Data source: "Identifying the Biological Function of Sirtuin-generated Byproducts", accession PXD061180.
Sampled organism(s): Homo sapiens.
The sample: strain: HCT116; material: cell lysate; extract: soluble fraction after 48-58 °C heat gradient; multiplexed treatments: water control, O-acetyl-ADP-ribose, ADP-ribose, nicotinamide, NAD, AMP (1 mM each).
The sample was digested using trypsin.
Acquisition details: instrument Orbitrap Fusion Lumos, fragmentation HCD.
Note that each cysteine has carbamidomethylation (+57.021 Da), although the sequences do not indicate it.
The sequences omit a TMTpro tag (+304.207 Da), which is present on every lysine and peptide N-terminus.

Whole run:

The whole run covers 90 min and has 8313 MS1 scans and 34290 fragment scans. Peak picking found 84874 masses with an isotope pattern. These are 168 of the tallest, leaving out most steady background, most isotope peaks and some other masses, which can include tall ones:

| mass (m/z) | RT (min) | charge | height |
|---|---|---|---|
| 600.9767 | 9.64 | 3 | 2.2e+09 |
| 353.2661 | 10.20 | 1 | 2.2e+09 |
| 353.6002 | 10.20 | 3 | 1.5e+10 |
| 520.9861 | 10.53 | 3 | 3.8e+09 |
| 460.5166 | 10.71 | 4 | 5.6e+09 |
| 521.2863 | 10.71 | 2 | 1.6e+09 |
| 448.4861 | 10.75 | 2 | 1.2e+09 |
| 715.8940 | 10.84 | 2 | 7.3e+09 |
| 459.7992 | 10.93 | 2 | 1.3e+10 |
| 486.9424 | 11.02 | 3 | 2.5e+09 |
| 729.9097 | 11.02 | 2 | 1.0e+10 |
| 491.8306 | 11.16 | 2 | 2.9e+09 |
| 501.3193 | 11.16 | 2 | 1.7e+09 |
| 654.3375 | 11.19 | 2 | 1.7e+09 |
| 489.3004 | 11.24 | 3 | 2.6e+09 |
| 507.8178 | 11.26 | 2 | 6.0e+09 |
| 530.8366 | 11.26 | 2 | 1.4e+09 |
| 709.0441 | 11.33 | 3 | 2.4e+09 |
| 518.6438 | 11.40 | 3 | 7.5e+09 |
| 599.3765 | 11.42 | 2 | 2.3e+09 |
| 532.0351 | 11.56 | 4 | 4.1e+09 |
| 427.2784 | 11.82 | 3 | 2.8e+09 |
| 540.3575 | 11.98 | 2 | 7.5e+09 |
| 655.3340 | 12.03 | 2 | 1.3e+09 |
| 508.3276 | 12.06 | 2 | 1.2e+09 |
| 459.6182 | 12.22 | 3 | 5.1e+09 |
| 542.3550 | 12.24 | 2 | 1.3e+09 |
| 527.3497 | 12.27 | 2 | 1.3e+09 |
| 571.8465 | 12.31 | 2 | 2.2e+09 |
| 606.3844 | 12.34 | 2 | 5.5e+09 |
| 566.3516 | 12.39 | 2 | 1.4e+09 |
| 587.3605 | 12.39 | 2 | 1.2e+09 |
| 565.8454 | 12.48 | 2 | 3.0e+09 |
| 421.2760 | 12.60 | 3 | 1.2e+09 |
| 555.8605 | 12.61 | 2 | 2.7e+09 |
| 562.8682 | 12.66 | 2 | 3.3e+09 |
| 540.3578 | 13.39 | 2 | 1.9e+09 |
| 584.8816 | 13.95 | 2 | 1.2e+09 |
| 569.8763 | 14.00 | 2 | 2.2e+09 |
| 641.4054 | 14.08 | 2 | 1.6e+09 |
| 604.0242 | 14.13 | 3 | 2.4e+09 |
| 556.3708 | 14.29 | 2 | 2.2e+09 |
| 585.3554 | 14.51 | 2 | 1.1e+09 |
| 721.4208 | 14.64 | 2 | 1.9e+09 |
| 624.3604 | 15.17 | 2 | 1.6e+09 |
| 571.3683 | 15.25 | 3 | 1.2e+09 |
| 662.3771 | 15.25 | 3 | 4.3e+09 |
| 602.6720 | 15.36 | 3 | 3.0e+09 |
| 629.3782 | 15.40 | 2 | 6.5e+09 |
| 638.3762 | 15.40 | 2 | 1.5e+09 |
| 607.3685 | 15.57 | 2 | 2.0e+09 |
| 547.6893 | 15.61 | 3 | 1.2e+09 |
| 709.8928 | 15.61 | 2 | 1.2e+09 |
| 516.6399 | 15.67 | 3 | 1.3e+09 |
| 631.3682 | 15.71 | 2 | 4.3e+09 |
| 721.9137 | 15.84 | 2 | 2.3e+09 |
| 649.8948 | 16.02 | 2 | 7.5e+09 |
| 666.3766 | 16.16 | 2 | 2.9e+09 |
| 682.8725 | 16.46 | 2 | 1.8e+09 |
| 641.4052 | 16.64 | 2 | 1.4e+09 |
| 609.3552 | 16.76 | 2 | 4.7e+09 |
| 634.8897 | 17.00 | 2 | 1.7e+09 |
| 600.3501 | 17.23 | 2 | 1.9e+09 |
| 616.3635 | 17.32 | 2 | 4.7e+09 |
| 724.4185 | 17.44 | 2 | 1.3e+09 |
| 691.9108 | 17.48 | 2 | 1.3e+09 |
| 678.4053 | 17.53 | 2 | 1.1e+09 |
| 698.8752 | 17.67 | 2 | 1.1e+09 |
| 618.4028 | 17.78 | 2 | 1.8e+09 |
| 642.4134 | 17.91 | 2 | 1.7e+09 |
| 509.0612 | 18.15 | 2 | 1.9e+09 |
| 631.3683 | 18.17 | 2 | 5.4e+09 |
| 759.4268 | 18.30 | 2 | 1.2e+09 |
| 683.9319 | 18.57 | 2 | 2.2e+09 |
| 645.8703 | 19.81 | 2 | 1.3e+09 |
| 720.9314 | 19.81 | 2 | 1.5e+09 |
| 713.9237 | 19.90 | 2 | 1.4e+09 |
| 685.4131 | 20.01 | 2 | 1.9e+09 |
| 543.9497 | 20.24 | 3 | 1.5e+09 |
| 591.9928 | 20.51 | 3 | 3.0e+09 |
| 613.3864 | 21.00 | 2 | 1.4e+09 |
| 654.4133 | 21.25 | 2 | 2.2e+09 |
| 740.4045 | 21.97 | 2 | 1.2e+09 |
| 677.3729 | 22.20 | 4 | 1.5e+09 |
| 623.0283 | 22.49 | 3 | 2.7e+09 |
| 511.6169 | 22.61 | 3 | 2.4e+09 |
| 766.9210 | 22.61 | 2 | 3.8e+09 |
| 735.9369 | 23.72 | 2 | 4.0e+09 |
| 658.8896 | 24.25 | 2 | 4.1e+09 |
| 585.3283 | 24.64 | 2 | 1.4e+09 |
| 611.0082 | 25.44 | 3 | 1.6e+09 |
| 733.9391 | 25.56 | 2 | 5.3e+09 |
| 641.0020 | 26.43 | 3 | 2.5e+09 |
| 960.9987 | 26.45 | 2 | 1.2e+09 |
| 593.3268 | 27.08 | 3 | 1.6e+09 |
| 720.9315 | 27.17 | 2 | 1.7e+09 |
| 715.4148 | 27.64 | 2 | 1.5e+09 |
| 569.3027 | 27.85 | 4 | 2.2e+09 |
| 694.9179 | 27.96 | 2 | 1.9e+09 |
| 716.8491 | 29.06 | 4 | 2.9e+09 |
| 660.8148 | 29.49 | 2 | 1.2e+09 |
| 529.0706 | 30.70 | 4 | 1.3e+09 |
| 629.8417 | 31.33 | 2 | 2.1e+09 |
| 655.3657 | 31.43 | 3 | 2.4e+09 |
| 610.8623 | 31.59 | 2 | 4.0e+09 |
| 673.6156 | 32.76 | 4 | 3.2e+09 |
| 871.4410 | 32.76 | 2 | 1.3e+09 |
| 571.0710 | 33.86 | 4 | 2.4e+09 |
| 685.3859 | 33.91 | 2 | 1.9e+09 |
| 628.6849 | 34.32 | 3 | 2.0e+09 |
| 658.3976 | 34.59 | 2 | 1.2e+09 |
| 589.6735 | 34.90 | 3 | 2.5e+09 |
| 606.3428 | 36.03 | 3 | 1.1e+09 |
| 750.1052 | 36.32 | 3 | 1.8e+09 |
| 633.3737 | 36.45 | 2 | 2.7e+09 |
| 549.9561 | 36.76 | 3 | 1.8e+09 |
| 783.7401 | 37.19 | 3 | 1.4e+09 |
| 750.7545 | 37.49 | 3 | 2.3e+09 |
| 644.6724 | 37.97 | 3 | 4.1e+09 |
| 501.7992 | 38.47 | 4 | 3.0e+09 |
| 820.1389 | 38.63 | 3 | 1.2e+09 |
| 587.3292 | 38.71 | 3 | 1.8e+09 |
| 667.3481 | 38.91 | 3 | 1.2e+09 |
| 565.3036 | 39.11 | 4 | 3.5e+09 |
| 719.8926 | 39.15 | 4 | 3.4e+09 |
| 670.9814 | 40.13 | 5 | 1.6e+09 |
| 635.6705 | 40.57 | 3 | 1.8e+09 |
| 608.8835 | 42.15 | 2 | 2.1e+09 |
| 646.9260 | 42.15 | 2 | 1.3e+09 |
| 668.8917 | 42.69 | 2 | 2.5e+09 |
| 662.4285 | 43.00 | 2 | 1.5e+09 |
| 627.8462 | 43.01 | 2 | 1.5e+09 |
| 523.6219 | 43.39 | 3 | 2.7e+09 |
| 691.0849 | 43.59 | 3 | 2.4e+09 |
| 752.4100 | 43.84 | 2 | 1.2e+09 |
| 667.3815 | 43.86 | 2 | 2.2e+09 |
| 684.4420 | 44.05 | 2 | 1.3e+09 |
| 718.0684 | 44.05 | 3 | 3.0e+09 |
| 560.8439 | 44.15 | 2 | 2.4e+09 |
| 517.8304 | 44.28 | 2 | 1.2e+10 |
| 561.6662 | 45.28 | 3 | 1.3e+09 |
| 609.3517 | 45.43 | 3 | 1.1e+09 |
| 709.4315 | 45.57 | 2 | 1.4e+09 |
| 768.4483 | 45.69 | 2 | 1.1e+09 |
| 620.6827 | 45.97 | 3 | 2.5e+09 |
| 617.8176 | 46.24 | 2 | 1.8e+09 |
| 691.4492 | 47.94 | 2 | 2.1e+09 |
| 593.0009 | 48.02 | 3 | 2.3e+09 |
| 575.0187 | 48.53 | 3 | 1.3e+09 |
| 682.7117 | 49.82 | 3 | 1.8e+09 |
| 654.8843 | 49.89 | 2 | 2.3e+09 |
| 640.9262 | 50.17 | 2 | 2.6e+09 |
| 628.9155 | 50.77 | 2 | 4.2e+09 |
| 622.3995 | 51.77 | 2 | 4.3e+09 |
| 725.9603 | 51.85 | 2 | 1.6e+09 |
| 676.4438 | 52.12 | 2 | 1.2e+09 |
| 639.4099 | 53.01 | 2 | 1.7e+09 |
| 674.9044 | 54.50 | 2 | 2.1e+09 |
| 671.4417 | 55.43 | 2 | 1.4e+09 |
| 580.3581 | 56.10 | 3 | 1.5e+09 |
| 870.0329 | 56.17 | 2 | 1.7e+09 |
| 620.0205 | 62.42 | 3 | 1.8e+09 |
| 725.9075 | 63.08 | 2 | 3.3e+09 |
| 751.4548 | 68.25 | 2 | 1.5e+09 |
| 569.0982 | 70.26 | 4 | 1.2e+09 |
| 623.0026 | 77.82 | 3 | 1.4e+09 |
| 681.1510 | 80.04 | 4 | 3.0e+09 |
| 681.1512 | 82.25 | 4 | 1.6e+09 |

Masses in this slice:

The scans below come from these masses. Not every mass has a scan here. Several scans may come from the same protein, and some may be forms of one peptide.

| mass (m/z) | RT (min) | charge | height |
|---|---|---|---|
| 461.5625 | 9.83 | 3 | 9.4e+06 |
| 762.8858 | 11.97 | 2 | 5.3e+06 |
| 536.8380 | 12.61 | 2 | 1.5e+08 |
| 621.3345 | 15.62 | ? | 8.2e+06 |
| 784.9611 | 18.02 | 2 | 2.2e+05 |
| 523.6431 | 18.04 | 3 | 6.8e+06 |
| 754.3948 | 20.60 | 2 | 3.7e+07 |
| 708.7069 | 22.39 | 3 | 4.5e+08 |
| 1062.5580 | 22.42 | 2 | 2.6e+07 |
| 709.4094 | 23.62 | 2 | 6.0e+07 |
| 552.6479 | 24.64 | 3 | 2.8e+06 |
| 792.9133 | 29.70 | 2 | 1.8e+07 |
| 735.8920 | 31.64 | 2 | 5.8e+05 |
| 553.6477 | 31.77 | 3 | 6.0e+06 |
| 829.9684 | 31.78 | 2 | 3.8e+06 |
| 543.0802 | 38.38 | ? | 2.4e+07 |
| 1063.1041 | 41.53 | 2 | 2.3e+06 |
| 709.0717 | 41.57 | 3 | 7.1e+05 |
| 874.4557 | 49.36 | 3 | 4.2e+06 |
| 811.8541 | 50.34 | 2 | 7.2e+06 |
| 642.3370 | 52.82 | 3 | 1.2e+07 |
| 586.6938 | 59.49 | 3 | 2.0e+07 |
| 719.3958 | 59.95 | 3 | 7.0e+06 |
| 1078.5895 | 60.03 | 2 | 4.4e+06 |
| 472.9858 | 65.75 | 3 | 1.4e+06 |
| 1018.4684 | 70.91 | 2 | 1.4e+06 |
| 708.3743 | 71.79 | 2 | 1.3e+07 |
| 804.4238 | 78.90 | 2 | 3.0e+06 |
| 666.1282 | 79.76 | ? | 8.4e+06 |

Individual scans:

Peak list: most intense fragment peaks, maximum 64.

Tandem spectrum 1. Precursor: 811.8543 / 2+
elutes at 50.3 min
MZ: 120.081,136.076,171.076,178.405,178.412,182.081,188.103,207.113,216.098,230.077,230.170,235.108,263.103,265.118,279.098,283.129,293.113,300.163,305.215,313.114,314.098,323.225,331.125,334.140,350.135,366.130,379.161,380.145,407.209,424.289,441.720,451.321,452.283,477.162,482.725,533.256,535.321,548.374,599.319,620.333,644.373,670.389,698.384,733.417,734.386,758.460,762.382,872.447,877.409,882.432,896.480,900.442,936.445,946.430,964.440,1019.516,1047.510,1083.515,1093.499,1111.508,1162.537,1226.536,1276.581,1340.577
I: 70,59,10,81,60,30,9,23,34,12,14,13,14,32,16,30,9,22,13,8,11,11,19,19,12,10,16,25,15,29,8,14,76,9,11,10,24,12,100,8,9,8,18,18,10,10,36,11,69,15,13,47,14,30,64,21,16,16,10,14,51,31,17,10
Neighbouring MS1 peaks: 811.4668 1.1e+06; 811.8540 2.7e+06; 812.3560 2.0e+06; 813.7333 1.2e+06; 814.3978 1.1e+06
Match: FM(ox)YDSFDNTY
Estimated confidence: confident, 99%
Other contenders: none
From: Ras-related protein Rab-6A (RAB6A, P20340) (or a close relative)
Explained peaks: 120.081 (immonium F), 136.076 (immonium Y), 182.081 (y1), 188.103 (internal NT-CO), 207.113 (internal SF-CO), 216.098 (internal NT), 230.077 (internal DN), 235.108 (internal SF), 263.103 (internal FD), 265.118 (y2-H2O), 279.098 (internal YD), 283.129 (y2), 305.215 (whole tag), 313.114 (internal DNT-H2O), 331.125 (internal DNT), 350.135 (internal DSF), 366.130 (internal YDS), 379.161 (y3-H2O), 380.145 (y3-NH3), 424.289 (a1), 452.283 (b1), 535.321 (b2-CH4SO), 599.319 (b2), 698.384 (b3-CH4SO), 734.386 (a3), 762.382 (b3), 877.409 (b4), 900.442 (b5-CH4SO), 936.445 (a5), 946.430 (b5-H2O), 964.440 (b5), 1047.510 (b6-CH4SO), 1083.515 (a6), 1093.499 (b6-H2O), 1111.508 (b6), 1162.537 (b7-CH4SO), 1226.536 (b7), 1276.581 (b8-CH4SO), 1340.577 (b8)

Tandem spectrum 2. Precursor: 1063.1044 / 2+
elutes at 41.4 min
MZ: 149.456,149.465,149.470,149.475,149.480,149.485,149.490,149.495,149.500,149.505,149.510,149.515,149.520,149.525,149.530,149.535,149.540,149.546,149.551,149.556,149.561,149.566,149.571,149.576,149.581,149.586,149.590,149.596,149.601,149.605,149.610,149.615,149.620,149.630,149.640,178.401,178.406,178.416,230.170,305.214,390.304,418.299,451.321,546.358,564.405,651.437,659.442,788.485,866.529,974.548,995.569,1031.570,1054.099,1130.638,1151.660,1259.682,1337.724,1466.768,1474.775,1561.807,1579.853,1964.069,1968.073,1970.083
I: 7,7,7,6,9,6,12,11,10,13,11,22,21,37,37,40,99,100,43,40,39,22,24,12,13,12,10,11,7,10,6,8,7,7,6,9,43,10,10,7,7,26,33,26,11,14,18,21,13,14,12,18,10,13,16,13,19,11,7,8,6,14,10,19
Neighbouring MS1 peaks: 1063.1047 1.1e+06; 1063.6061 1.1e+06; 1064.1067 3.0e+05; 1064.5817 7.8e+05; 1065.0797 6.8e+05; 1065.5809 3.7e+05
Match: LQIEGEGVESQSIK
Estimated confidence: confident, 99%
Other contenders: none
From: Sterile alpha motif domain-containing protein 12 (SAMD12, Q8N8I0)
Explained peaks: 305.214 (whole tag), 390.304 (a1), 418.299 (b1), 451.321 (y1), 546.358 (b2), 564.405 (y2), 651.437 (y3), 659.442 (b3), 788.485 (b4), 866.529 (y5), 974.548 (b6), 995.569 (y6), 1031.570 (b7), 1054.099 (p-H2O 2+), 1130.638 (b8), 1151.660 (y8), 1259.682 (b9), 1337.724 (y10), 1466.768 (y11), 1474.775 (b11), 1561.807 (b12), 1579.853 (y12)

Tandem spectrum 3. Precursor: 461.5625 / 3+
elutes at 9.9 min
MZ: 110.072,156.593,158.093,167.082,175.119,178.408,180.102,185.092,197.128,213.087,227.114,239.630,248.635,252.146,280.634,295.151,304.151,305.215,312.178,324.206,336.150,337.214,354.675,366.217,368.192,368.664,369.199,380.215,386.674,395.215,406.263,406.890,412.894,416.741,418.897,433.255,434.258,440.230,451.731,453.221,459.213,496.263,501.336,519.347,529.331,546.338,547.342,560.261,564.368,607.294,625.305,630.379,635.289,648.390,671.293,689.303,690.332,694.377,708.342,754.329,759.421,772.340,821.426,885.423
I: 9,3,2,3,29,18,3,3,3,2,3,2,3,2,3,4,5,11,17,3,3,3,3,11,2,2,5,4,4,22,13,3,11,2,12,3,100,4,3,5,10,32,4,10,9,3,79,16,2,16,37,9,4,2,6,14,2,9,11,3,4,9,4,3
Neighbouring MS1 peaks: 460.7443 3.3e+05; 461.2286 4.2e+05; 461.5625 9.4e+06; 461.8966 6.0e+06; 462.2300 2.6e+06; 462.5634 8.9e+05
Match: ELM(ox)ETM(ox)HR
Estimated confidence: confident, 99%
Other contenders: none
From: Vacuolar protein sorting-associated protein 28 homolog (VPS28, Q9UK41)
Explained peaks: 110.072 (immonium H), 156.593 (y2 2+), 158.093 (y1-NH3), 175.119 (y1), 248.635 (y4-CH4SO 2+), 280.634 (y4 2+), 295.151 (y2-NH3), 305.215 (whole tag), 312.178 (y2), 336.150 (y5-H2O 2+), 395.215 (y3-CH4SO), 406.263 (a1), 434.258 (b1), 440.230 (p-CH4SO 3+), 459.213 (y3), 496.263 (y4-CH4SO), 519.347 (a2), 529.331 (b2-H2O), 547.342 (b2), 560.261 (y4), 625.305 (y5-CH4SO), 630.379 (b3-CH4SO), 671.293 (y5-H2O), 689.303 (y5), 694.377 (b3), 759.421 (b4-CH4SO), 772.340 (y6-CH4SO), 885.423 (y7-CH4SO)

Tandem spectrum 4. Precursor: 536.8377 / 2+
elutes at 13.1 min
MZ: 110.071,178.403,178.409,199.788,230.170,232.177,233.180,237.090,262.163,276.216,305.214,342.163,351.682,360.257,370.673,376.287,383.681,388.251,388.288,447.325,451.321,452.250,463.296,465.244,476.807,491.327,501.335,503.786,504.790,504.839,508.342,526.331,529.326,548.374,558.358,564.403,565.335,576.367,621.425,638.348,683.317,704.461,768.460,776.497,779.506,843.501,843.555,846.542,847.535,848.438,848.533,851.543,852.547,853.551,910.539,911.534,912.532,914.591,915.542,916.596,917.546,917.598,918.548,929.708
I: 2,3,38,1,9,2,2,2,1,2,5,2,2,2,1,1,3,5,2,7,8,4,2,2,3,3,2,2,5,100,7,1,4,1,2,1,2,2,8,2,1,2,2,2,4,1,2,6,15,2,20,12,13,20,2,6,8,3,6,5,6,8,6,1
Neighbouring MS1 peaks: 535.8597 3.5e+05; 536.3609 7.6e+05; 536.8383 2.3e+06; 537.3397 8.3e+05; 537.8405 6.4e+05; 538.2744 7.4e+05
Match: no confident match

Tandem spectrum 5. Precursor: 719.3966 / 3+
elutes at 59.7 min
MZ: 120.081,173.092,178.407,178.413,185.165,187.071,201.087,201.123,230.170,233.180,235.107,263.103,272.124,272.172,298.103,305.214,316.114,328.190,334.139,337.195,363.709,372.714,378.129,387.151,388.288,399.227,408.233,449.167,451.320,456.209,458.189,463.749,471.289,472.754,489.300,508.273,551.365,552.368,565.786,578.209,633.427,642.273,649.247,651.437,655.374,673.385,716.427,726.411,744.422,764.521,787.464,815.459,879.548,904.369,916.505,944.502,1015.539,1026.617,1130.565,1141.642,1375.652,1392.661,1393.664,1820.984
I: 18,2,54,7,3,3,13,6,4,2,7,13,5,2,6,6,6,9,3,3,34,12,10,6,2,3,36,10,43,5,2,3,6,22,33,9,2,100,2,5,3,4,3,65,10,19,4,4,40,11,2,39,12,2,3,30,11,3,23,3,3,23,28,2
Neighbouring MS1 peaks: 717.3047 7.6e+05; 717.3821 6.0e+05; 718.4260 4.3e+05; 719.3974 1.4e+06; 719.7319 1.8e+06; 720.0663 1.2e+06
Match: PSPSAAEADFDIVTK
Estimated confidence: confident, 99%
Other contenders: none
From: Tax1-binding protein 1 (TAX1BP1, Q86VP1)
Explained peaks: 120.081 (immonium F), 173.092 (internal AE-CO), 187.071 (internal AD), 201.087 (internal AE), 201.123 (internal VT), 235.107 (internal DF-CO), 263.103 (internal DF), 272.124 (internal SPS), 298.103 (internal EAD-H2O), 305.214 (whole tag), 316.114 (internal EAD), 334.139 (internal ADF), 378.129 (internal DFD), 387.151 (internal AEAD), 449.167 (internal ADFD), 451.320 (y1), 456.209 (internal PSAAE), 471.289 (b2-H2O), 489.300 (b2), 552.368 (y2), 633.427 (y3-H2O), 651.437 (y3), 655.374 (b4-H2O), 673.385 (b4), 716.427 (a5), 726.411 (b5-H2O), 744.422 (b5), 764.521 (y4), 787.464 (a6), 815.459 (b6), 879.548 (y5), 916.505 (a7), 944.502 (b7), 1015.539 (b8), 1026.617 (y6), 1130.565 (b9), 1141.642 (y7), 1392.661 (b11), 1393.664 (b11 M+1)

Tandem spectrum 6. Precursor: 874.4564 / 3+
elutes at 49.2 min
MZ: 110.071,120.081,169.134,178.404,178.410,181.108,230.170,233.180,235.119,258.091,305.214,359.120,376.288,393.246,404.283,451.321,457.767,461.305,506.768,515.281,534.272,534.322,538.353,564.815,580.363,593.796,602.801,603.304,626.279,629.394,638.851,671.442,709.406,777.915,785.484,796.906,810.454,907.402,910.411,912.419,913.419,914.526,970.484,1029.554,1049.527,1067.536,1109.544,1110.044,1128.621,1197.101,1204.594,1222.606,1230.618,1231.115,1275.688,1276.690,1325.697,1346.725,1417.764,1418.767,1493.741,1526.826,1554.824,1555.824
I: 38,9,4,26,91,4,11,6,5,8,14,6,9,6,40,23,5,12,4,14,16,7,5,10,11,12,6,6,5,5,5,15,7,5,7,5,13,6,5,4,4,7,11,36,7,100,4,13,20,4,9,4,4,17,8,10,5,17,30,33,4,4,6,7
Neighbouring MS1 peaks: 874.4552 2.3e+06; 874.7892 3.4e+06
Match: VGPLNEDVFAAHPCTEEK
Estimated confidence: confident, 99%
Other contenders: none
From: Period circadian protein homolog 2 (PER2, O15055)
Explained peaks: 110.071 (immonium H), 120.081 (immonium F), 235.119 (internal HP), 258.091 (internal PC), 305.214 (whole tag), 359.120 (internal NED), 376.288 (a1), 404.283 (b1), 451.321 (y1), 461.305 (b2), 534.272 (y6 2+), 580.363 (y2), 593.796 (y7-H2O 2+), 602.801 (y7 2+), 603.304 (y7 2+ M+1), 671.442 (b4), 709.406 (y3), 777.915 (b12 2+), 785.484 (b5), 796.906 (y11 2+), 810.454 (y4), 914.526 (b6), 970.484 (y5), 1029.554 (b7), 1049.527 (y6-H2O), 1067.536 (y6), 1109.544 (y17 2+), 1128.621 (b8), 1204.594 (y7), 1275.688 (b9), 1276.690 (b9 M+1), 1346.725 (b10), 1417.764 (b11), 1418.767 (b11 M+1), 1493.741 (y10), 1526.826 (a12), 1554.824 (b12), 1555.824 (b12 M+1)

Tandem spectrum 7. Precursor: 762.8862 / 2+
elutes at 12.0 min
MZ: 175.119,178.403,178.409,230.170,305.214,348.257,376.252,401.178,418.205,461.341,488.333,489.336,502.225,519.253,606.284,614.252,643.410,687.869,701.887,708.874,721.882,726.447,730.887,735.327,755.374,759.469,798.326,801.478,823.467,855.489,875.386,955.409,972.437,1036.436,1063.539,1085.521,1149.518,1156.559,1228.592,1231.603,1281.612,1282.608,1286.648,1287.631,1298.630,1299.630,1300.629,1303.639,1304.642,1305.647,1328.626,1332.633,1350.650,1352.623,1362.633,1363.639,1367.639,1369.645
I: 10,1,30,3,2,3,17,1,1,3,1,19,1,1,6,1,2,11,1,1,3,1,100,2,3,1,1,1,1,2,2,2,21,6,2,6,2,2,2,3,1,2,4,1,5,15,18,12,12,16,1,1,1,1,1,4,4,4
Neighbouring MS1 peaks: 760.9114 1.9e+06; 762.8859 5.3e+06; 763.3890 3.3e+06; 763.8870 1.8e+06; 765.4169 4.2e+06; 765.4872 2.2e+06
Match: ALPGM(ox)ESTQDR
Estimated confidence: confident, 98%
Other contenders: none
From: Ras-related protein Rab-6A (RAB6A, P20340)
Explained peaks: 175.119 (y1), 305.214 (whole tag), 348.257 (a1), 376.252 (b1), 401.178 (y3-NH3), 418.205 (y3), 461.341 (a2), 489.336 (b2), 502.225 (y4-NH3), 519.253 (y4), 606.284 (y5), 643.410 (b4), 726.447 (b5-CH4SO), 730.887 (p-CH4SO 2+), 735.327 (y6), 855.489 (b6-CH4SO), 875.386 (y8-CH4SO), 972.437 (y9-CH4SO), 1036.436 (y9), 1085.521 (y10-CH4SO), 1149.518 (y10), 1286.648 (b10-CH4SO), 1332.633 (b10-H2O), 1350.650 (b10)

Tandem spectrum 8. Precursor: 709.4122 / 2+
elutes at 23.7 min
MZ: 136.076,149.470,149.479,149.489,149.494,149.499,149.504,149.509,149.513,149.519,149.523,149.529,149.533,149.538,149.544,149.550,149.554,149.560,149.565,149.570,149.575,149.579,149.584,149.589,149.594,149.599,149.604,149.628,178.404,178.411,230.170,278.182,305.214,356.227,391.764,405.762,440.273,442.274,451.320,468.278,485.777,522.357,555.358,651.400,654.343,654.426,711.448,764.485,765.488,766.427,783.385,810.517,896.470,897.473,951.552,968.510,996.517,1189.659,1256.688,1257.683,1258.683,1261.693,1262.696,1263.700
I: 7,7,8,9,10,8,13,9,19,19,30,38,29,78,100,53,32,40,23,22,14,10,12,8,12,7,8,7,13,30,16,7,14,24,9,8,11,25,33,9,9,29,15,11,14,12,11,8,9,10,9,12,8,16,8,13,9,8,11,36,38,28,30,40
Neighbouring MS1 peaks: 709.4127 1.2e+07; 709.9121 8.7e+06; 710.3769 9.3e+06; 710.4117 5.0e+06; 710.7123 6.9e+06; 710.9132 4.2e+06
Match: YADELAK
Estimated confidence: probable, 90%
Other contenders: none
From: Tax1-binding protein 1 (TAX1BP1, Q86VP1)
Explained peaks: 136.076 (immonium Y), 305.214 (whole tag), 451.320 (y1), 468.278 (b1), 522.357 (y2), 654.343 (b3), 764.485 (y4), 783.385 (b4), 896.470 (b5)
Probable second peptide in the scan: HLVGVCYTEDEAK, charge 3, m/z 710.38; its peaks: 555.358 (b2), 651.400 (y3), 654.426 (b3), 711.448 (b4), 766.427 (y4), 810.517 (b5), 996.517 (y6)

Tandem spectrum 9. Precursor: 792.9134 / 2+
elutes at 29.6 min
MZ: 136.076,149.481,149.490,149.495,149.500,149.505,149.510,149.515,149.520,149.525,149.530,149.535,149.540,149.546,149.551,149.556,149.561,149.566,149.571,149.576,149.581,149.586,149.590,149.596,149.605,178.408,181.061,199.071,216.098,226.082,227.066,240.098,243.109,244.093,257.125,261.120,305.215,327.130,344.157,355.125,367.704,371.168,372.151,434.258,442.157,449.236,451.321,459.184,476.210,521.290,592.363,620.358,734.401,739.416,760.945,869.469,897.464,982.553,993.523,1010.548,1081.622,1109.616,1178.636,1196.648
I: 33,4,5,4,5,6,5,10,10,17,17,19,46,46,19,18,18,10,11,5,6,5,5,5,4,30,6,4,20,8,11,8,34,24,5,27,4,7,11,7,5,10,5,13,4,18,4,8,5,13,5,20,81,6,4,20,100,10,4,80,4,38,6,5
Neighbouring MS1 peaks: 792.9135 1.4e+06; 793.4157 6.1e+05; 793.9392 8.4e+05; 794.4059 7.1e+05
Match: ESVNYLVSQQN
Estimated confidence: confident, 99%
Other contenders: none
From: Protein NipSnap homolog 3A (NIPSNAP3A, Q9UFN0) (or a close relative)
Explained peaks: 136.076 (immonium Y), 216.098 (internal SQ), 243.109 (y2-H2O), 244.093 (y2-NH3), 257.125 (internal QQ), 261.120 (y2), 305.215 (whole tag), 344.157 (internal SQQ), 371.168 (y3-H2O), 372.151 (y3-NH3), 434.258 (b1), 459.184 (y4-NH3), 476.210 (y4), 521.290 (b2), 592.363 (a3), 620.358 (b3), 734.401 (b4), 869.469 (a5), 897.464 (b5), 982.553 (a6), 993.523 (b6-NH3), 1010.548 (b6), 1081.622 (a7), 1109.616 (b7), 1178.636 (b8-H2O), 1196.648 (b8)

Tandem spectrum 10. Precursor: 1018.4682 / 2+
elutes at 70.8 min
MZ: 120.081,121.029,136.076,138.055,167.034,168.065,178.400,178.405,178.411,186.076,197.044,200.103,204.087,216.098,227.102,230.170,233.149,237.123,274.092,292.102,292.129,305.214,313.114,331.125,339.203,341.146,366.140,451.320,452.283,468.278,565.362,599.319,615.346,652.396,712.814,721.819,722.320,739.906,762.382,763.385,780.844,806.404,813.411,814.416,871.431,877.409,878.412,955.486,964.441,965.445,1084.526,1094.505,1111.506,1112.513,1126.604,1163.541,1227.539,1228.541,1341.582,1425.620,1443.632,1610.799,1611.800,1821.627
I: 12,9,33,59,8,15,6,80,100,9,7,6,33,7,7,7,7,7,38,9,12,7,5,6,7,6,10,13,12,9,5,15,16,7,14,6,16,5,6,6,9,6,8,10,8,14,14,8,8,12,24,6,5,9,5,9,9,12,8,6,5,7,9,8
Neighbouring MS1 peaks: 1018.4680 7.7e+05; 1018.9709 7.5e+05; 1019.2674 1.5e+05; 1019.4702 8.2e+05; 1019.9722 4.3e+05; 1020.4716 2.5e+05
Against scan 1, this peptide measures about 413.23 Da heavier. The peaks in common include that scan's b1, b2, b3, b4, b5 and b6.
Match: FM(ox)YDSFDNTYQATI
Estimated confidence: probable, 85%
Other contenders: none
From: Ras-related protein Rab-6A (RAB6A, P20340) (or a close relative)
Explained peaks: 120.081 (immonium F), 136.076 (immonium Y), 233.149 (y2), 305.214 (whole tag), 452.283 (b1), 599.319 (b2), 762.382 (b3), 813.411 (b4-CH4SO), 877.409 (b4), 878.412 (b4 M+1), 964.441 (b5), 1111.506 (b6)

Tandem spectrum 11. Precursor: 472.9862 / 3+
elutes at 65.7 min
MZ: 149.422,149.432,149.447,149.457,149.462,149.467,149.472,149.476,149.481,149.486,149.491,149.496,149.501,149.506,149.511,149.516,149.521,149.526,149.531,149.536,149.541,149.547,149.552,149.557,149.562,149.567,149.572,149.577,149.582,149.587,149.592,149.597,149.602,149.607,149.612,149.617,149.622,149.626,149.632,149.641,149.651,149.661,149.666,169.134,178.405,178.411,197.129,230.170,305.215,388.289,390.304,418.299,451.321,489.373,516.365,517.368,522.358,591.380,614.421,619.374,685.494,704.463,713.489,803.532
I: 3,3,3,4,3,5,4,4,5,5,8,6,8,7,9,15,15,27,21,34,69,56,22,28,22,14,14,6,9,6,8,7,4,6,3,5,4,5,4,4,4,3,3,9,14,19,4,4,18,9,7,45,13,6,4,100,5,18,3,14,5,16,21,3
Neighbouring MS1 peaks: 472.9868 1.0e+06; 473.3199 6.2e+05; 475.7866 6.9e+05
Match: LVPVLS(-h2o)AK
Estimated confidence: probable, 90%
Other contenders: none
From: Transaldolase (TALDO1, P37837)
Explained peaks: 305.215 (whole tag), 390.304 (a1), 418.299 (b1), 451.321 (y1), 489.373 (a2), 517.368 (b2), 522.358 (y2), 591.380 (y3), 614.421 (b3), 685.494 (a4), 704.463 (y4), 713.489 (b4), 803.532 (y5)

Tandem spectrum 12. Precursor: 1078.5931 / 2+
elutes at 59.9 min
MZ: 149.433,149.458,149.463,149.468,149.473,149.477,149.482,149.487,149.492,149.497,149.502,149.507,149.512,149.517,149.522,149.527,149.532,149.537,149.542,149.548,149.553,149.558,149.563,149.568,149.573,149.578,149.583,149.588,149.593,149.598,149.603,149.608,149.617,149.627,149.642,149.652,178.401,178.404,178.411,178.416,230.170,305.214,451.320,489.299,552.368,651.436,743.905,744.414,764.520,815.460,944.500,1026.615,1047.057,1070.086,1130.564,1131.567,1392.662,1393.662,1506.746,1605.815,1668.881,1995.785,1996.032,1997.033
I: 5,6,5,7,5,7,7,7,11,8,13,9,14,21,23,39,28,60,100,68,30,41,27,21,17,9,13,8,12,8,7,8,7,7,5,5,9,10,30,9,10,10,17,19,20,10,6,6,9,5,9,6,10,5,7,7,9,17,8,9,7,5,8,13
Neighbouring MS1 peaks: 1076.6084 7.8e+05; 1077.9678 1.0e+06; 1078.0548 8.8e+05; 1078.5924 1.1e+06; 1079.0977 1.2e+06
Same neutral mass as scan 5, in a different charge state and at about the same time. Recurring here: that scan's b7, b9, b11, y1, y2, y3, y4 and y6.
Match: PSPSAAEADFDIVTK
Estimated confidence: probable, 90%
Other contenders: none
From: Tax1-binding protein 1 (TAX1BP1, Q86VP1)
Explained peaks: 305.214 (whole tag), 451.320 (y1), 489.299 (b2), 552.368 (y2), 651.436 (y3), 744.414 (b5), 764.520 (y4), 815.460 (b6), 944.500 (b7), 1026.615 (y6), 1070.086 (p-NH3 2+), 1130.564 (b9), 1131.567 (b9 M+1), 1392.662 (b11)

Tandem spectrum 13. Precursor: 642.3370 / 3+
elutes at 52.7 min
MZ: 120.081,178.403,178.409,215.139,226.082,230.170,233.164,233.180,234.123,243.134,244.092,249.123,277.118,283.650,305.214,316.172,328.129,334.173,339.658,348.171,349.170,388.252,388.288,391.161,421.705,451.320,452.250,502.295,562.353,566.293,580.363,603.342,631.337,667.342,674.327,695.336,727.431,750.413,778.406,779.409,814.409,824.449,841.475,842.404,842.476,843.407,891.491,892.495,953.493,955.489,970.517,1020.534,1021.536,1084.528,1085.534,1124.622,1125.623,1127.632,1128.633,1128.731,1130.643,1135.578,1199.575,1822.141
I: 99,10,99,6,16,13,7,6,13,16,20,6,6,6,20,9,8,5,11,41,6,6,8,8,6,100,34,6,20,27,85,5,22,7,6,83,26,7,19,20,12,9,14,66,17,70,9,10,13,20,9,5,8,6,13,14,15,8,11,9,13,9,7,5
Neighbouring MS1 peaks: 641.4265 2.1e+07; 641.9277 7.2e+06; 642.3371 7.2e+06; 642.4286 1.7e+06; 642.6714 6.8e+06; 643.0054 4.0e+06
Match: M(ox)NEFLENFEK
Estimated confidence: confident, 99%
Other contenders: none
From: Protein NipSnap homolog 3A (NIPSNAP3A, Q9UFN0)
Explained peaks: 120.081 (immonium F), 215.139 (internal LE-CO), 226.082 (internal NE-H2O), 243.134 (internal LE), 244.092 (internal NE), 249.123 (internal EF-CO), 277.118 (internal EF), 305.214 (whole tag), 391.161 (internal NEF), 451.320 (y1), 452.250 (b1), 502.295 (b2-CH4SO), 562.353 (y2-H2O), 566.293 (b2), 580.363 (y2), 631.337 (b3-CH4SO), 667.342 (a3), 695.336 (b3), 727.431 (y3), 778.406 (b4-CH4SO), 814.409 (a4), 824.449 (y4-NH3), 841.475 (y4), 842.404 (b4), 843.407 (b4 M+1), 891.491 (b5-CH4SO), 953.493 (y5-NH3), 955.489 (b5), 970.517 (y5), 1020.534 (b6-CH4SO), 1084.528 (b6)

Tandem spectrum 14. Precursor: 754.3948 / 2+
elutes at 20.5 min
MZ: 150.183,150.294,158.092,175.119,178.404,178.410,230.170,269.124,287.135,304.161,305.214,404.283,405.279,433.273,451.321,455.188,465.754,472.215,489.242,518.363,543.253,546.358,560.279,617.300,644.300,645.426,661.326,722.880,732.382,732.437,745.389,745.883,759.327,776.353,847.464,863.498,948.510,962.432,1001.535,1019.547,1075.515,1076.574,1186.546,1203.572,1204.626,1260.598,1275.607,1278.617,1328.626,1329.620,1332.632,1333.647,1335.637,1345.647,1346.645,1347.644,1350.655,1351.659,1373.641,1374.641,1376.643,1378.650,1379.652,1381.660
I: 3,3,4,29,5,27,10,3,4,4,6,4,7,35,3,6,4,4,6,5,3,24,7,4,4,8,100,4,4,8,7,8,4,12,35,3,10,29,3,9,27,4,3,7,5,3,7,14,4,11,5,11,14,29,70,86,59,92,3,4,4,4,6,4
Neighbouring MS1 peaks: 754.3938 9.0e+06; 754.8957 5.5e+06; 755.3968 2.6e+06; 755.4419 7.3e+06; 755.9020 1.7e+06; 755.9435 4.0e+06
Match: QIWDTAGQER
Estimated confidence: possible, 50%
Other contenders: QLWDTAGQER - possible, 50%
From: Ras-related protein Rab-6A (RAB6A, P20340) (or a close relative)
Explained peaks (best match): 158.092 (y1-NH3), 175.119 (y1), 287.135 (y2-NH3), 304.161 (y2), 305.214 (whole tag), 405.279 (a1), 433.273 (b1), 472.215 (y4-NH3), 489.242 (y4), 518.363 (a2), 543.253 (y5-NH3), 546.358 (b2), 560.279 (y5), 644.300 (y6-NH3), 661.326 (y6), 732.437 (b3), 745.389 (p-H2O 2+), 745.883 (p-NH3 2+), 759.327 (y7-NH3), 776.353 (y7), 847.464 (b4), 948.510 (b5), 962.432 (y8), 1001.535 (b6-H2O), 1019.547 (b6), 1075.515 (y9), 1076.574 (b7), 1204.626 (b8)

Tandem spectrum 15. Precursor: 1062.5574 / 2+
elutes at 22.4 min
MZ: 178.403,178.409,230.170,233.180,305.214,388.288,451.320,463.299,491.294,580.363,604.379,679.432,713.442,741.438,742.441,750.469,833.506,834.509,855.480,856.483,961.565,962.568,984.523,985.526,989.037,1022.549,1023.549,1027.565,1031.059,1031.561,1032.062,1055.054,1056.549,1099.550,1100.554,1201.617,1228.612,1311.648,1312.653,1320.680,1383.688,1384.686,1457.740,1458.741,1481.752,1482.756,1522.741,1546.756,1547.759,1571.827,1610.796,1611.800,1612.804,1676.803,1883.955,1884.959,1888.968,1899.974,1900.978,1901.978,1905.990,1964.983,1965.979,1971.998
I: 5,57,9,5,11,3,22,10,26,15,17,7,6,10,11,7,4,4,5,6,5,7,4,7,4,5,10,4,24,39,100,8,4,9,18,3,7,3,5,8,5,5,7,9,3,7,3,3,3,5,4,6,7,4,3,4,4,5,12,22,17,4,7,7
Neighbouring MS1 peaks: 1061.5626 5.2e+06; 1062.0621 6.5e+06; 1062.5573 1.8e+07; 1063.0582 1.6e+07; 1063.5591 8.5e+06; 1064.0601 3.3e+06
Match: WLHNEDQM(ox)AVEK
Estimated confidence: confident, 99%
Other contenders: none
From: Transaldolase (TALDO1, P37837)
Explained peaks: 305.214 (whole tag), 451.320 (y1), 463.299 (a1), 491.294 (b1), 580.363 (y2), 604.379 (b2), 679.432 (y3), 713.442 (a3), 741.438 (b3), 750.469 (y4), 833.506 (y5-CH4SO), 855.480 (b4), 961.565 (y6-CH4SO), 984.523 (b5), 1099.550 (b6), 1383.688 (y9), 1384.686 (y9 M+1)

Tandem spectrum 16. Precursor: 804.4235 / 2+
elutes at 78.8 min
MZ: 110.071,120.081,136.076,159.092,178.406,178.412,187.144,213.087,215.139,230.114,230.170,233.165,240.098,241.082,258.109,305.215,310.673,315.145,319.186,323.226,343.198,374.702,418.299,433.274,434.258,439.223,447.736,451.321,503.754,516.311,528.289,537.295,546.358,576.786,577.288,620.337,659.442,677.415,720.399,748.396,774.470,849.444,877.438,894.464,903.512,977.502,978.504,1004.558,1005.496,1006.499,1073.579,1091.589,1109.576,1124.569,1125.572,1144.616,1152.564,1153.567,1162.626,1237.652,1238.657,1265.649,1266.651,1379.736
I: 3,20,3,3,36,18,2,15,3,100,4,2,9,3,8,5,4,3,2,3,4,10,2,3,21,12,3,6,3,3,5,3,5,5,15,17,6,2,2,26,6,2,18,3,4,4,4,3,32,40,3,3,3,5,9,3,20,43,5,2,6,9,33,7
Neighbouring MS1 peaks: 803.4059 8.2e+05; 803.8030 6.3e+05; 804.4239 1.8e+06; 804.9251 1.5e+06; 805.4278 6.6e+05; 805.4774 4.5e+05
Match: EWQEQFLIPN
Estimated confidence: confident, 99%
Other contenders: none
From: Protein NipSnap homolog 3A (NIPSNAP3A, Q9UFN0)
Explained peaks: 120.081 (immonium F), 159.092 (immonium W), 213.087 (y2-NH3), 230.114 (y2), 240.098 (internal QE-H2O), 258.109 (internal QE), 305.215 (whole tag), 315.145 (internal WQ), 343.198 (y3), 434.258 (b1), 620.337 (b2), 720.399 (a3), 748.396 (b3), 849.444 (a4), 877.438 (b4), 977.502 (a5), 978.504 (a5 M+1), 1005.496 (b5), 1006.499 (b5 M+1), 1124.569 (a6), 1152.564 (b6), 1237.652 (a7), 1265.649 (b7)

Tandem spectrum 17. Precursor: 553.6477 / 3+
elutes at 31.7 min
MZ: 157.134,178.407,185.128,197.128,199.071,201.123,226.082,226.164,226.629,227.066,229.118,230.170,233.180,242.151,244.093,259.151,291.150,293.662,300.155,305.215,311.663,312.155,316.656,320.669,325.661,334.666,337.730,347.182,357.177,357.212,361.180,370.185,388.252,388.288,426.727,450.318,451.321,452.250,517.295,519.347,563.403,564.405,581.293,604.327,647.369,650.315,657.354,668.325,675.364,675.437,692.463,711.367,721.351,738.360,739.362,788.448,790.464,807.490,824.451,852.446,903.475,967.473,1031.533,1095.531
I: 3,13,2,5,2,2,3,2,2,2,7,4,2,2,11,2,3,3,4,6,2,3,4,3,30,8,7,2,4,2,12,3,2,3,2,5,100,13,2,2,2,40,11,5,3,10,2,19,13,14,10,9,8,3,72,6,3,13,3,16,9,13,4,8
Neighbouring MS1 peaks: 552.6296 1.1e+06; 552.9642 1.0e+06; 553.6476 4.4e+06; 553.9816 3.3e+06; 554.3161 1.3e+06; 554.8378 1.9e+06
Match: M(ox)ESALDQLK
Estimated confidence: confident, 99%
Other contenders: none
From: Transaldolase (TALDO1, P37837)
Explained peaks: 157.134 (internal AL-CO), 185.128 (internal AL), 201.123 (internal LD-CO), 226.164 (y1 2+), 229.118 (internal LD), 242.151 (internal QL), 244.093 (internal DQ), 300.155 (internal ALD), 305.215 (whole tag), 357.177 (internal LDQ), 451.321 (y1), 452.250 (b1), 517.295 (b2-CH4SO), 564.405 (y2), 581.293 (b2), 604.327 (b3-CH4SO), 650.315 (b3-H2O), 668.325 (b3), 675.364 (b4-CH4SO), 675.437 (y3-NH3), 692.463 (y3), 711.367 (a4), 721.351 (b4-H2O), 739.362 (b4), 788.448 (b5-CH4SO), 790.464 (y4-NH3), 807.490 (y4), 824.451 (a5), 852.446 (b5), 903.475 (b6-CH4SO), 967.473 (b6), 1031.533 (b7-CH4SO), 1095.531 (b7)

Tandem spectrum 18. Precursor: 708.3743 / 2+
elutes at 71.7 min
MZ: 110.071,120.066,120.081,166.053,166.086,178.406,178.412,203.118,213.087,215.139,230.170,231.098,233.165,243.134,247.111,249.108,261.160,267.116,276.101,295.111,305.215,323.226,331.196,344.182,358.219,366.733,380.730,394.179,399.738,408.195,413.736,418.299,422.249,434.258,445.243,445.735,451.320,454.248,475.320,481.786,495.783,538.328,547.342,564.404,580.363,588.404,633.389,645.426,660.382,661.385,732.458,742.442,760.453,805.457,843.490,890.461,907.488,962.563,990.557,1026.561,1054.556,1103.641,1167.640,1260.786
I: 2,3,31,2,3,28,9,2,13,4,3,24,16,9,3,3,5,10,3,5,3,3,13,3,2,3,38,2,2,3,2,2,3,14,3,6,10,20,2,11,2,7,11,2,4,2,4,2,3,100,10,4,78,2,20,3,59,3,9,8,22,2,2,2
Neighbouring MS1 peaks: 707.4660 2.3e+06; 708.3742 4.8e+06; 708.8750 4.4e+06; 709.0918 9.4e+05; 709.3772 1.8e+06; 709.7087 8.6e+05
Match: ELNVM(ox)FIET
Estimated confidence: confident, 99%
Other contenders: none
From: Ras-related protein Rab-6A (RAB6A, P20340)
Explained peaks: 120.066 (y1), 120.081 (immonium F), 215.139 (internal IE-CO), 231.098 (y2-H2O), 233.165 (internal FI-CO), 243.134 (internal IE), 247.111 (internal VM(ox)), 249.108 (y2), 261.160 (internal FI), 267.116 (internal M(ox)F-CO), 295.111 (internal M(ox)F), 305.215 (whole tag), 344.182 (y3-H2O), 394.179 (internal VM(ox)F), 408.195 (internal M(ox)FI), 434.258 (b1), 547.342 (b2), 633.389 (a3), 661.385 (b3), 732.458 (a4), 742.442 (b4-H2O), 760.453 (b4), 843.490 (b5-CH4SO), 890.461 (b5-NH3), 907.488 (b5), 990.557 (b6-CH4SO), 1026.561 (a6), 1054.556 (b6), 1103.641 (b7-CH4SO), 1167.640 (b7)

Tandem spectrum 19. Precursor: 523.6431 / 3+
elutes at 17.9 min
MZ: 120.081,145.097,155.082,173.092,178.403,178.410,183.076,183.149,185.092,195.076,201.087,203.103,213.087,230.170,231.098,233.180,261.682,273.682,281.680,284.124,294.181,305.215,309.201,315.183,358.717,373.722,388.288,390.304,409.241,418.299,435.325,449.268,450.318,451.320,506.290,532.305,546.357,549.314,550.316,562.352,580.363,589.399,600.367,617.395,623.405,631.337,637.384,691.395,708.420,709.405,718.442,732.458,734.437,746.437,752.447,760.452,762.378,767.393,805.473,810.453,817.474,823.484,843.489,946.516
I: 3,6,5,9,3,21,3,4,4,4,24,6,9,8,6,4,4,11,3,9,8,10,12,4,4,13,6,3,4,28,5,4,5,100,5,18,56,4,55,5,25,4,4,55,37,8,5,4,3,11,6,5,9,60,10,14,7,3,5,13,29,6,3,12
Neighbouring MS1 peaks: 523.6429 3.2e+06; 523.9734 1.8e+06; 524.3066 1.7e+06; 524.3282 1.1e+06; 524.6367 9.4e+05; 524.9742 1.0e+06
Match: LQAEAETAK
Estimated confidence: confident, 99%
Other contenders: none
From: Sterile alpha motif domain-containing protein 12 (SAMD12, Q8N8I0)
Explained peaks: 145.097 (internal TA-CO), 155.082 (internal TA-H2O), 173.092 (internal TA), 183.076 (internal AE-H2O), 201.087 (internal AE), 203.103 (internal ET-CO), 213.087 (internal ET-H2O), 231.098 (internal ET), 261.682 (y2 2+), 305.215 (whole tag), 390.304 (a1), 418.299 (b1), 451.320 (y1), 546.357 (b2), 589.399 (a3), 600.367 (b3-NH3), 617.395 (b3), 623.405 (y3), 718.442 (a4), 734.437 (y4-H2O), 746.437 (b4), 752.447 (y4), 805.473 (y5-H2O), 817.474 (b5), 823.484 (y5), 946.516 (b6)

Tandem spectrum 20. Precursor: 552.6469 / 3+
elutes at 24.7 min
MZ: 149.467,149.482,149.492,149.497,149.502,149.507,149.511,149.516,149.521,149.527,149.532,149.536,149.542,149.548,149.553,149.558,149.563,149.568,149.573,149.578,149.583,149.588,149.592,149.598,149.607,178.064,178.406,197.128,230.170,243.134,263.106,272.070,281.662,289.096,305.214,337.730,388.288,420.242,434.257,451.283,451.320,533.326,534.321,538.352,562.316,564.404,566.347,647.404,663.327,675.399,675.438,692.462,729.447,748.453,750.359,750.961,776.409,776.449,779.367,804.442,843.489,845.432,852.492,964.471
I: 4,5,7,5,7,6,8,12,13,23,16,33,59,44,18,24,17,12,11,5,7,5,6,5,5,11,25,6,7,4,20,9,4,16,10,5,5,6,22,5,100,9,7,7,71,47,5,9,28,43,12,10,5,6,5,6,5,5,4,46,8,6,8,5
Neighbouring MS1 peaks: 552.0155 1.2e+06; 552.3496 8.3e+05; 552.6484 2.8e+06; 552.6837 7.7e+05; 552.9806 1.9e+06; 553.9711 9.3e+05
Match: EQLECQLK
Estimated confidence: confident, 99%
Other contenders: none
From: Tax1-binding protein 1 (TAX1BP1, Q86VP1)
Explained peaks: 305.214 (whole tag), 434.257 (b1), 451.320 (y1), 534.321 (a2), 562.316 (b2), 564.404 (y2), 647.404 (a3), 675.399 (b3), 675.438 (y3-NH3), 692.462 (y3), 776.449 (a4), 804.442 (b4), 852.492 (y4), 964.471 (b5)

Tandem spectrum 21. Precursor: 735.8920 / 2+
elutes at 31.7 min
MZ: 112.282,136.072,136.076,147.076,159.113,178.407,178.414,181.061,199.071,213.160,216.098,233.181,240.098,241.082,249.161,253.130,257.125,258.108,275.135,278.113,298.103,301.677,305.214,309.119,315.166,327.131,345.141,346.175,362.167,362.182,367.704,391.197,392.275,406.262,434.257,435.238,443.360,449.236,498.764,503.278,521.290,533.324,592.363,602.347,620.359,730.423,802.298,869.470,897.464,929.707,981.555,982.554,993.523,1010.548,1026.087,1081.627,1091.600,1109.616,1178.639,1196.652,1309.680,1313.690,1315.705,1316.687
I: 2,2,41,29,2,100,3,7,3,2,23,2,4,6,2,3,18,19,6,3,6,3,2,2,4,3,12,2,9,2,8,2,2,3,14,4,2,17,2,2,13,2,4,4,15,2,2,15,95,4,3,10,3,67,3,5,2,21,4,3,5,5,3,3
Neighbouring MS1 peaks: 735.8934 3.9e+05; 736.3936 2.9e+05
Relative to scan 9, the neutral mass is about 114.04 Da lighter. Shared peaks include scan 9's b1, b2, b3, b5, b6, b7 and b8. Shifted by that mass: scan 9's y2 to 147.076 (y1 here), y4 to 362.167 (y3 here).
Match: ESVNYLVSQQ
Estimated confidence: confident, 99%
Other contenders: none
From: Protein NipSnap homolog 3A (NIPSNAP3A, Q9UFN0) (or a close relative)
Explained peaks: 136.076 (immonium Y), 147.076 (y1), 213.160 (internal LV), 216.098 (internal SQ), 257.125 (y2-H2O), 258.108 (y2-NH3), 275.135 (y2), 278.113 (internal NY), 305.214 (whole tag), 315.166 (internal VSQ), 345.141 (y3-NH3), 362.167 (y3), 391.197 (internal NYL), 406.262 (a1), 434.257 (b1), 503.278 (b2-H2O), 521.290 (b2), 592.363 (a3), 602.347 (b3-H2O), 620.359 (b3), 869.470 (a5), 897.464 (b5), 982.554 (a6), 993.523 (b6-NH3), 1010.548 (b6), 1081.627 (a7), 1091.600 (b7-H2O), 1109.616 (b7), 1178.639 (b8-H2O), 1196.652 (b8)

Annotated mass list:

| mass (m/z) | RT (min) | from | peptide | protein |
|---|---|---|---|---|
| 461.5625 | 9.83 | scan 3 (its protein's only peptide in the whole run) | ELM(ox)ETM(ox)HR | VPS28 (rests on one peptide) |
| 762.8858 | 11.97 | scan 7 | ALPGM(ox)ESTQDR | RAB6A |
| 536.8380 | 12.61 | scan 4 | unassigned | - |
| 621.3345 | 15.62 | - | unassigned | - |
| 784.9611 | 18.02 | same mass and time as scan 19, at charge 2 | LQAEAETAK | SAMD12 |
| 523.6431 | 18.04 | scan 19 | LQAEAETAK | SAMD12 |
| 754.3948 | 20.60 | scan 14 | QIWDTAGQER (I or L uncertain) | RAB6A (or a close relative) |
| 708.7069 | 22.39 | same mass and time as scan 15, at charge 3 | WLHNEDQM(ox)AVEK | TALDO1 |
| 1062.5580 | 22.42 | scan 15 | WLHNEDQM(ox)AVEK | TALDO1 |
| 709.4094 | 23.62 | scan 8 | YADELAK | TAX1BP1 |
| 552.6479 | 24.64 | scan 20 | EQLECQLK | TAX1BP1 |
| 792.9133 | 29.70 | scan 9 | ESVNYLVSQQN | NIPSNAP3A (or a close relative) |
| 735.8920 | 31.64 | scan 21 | ESVNYLVSQQ | NIPSNAP3A (or a close relative) |
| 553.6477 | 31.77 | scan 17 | M(ox)ESALDQLK | TALDO1 |
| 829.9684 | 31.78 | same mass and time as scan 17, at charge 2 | M(ox)ESALDQLK | TALDO1 |
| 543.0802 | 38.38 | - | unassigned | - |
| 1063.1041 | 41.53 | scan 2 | LQIEGEGVESQSIK | SAMD12 |
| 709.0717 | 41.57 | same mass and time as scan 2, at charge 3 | LQIEGEGVESQSIK | SAMD12 |
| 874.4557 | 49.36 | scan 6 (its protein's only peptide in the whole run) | VGPLNEDVFAAHPCTEEK | PER2 (rests on one peptide) |
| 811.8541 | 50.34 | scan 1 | FM(ox)YDSFDNTY | RAB6A (or a close relative) |
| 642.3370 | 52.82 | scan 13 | M(ox)NEFLENFEK | NIPSNAP3A |
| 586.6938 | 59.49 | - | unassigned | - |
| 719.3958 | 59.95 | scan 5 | PSPSAAEADFDIVTK | TAX1BP1 |
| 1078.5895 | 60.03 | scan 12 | PSPSAAEADFDIVTK | TAX1BP1 |
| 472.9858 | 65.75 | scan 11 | LVPVLS(-h2o)AK | TALDO1 |
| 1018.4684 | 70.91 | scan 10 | FM(ox)YDSFDNTYQATI | RAB6A (or a close relative) |
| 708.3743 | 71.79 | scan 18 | ELNVM(ox)FIET | RAB6A |
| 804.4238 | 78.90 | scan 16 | EWQEQFLIPN | NIPSNAP3A |
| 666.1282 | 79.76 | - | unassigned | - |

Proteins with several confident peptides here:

- Scans 1, 7, 10, 14 and 18: 5 peptides of Ras-related protein Rab-6A (RAB6A, P20340). These scans cover residues 33-46, 65-74, 147-155 and 173-183 of its 208 residues. 3 of the peptides could also come from a close relative.
- Scans 2 and 19: 2 peptides of Sterile alpha motif domain-containing protein 12 (SAMD12, Q8N8I0). These scans cover residues 26-39 and 56-64 of its 201 residues.
- Scans 5, 8, 12 and 20: 3 peptides of Tax1-binding protein 1 (TAX1BP1, Q86VP1). These scans cover residues 267-274, 507-521 and 555-561 of its 789 residues.
- Scans 9, 13, 16 and 21: 4 peptides of Protein NipSnap homolog 3A (NIPSNAP3A, Q9UFN0). These scans cover residues 49-58, 108-117 and 225-235 of its 247 residues. 2 of the peptides could also come from a close relative.
- Scans 11, 15 and 17: 3 peptides of Transaldolase (TALDO1, P37837). These scans cover residues 11-19, 270-277 and 296-307 of its 337 residues.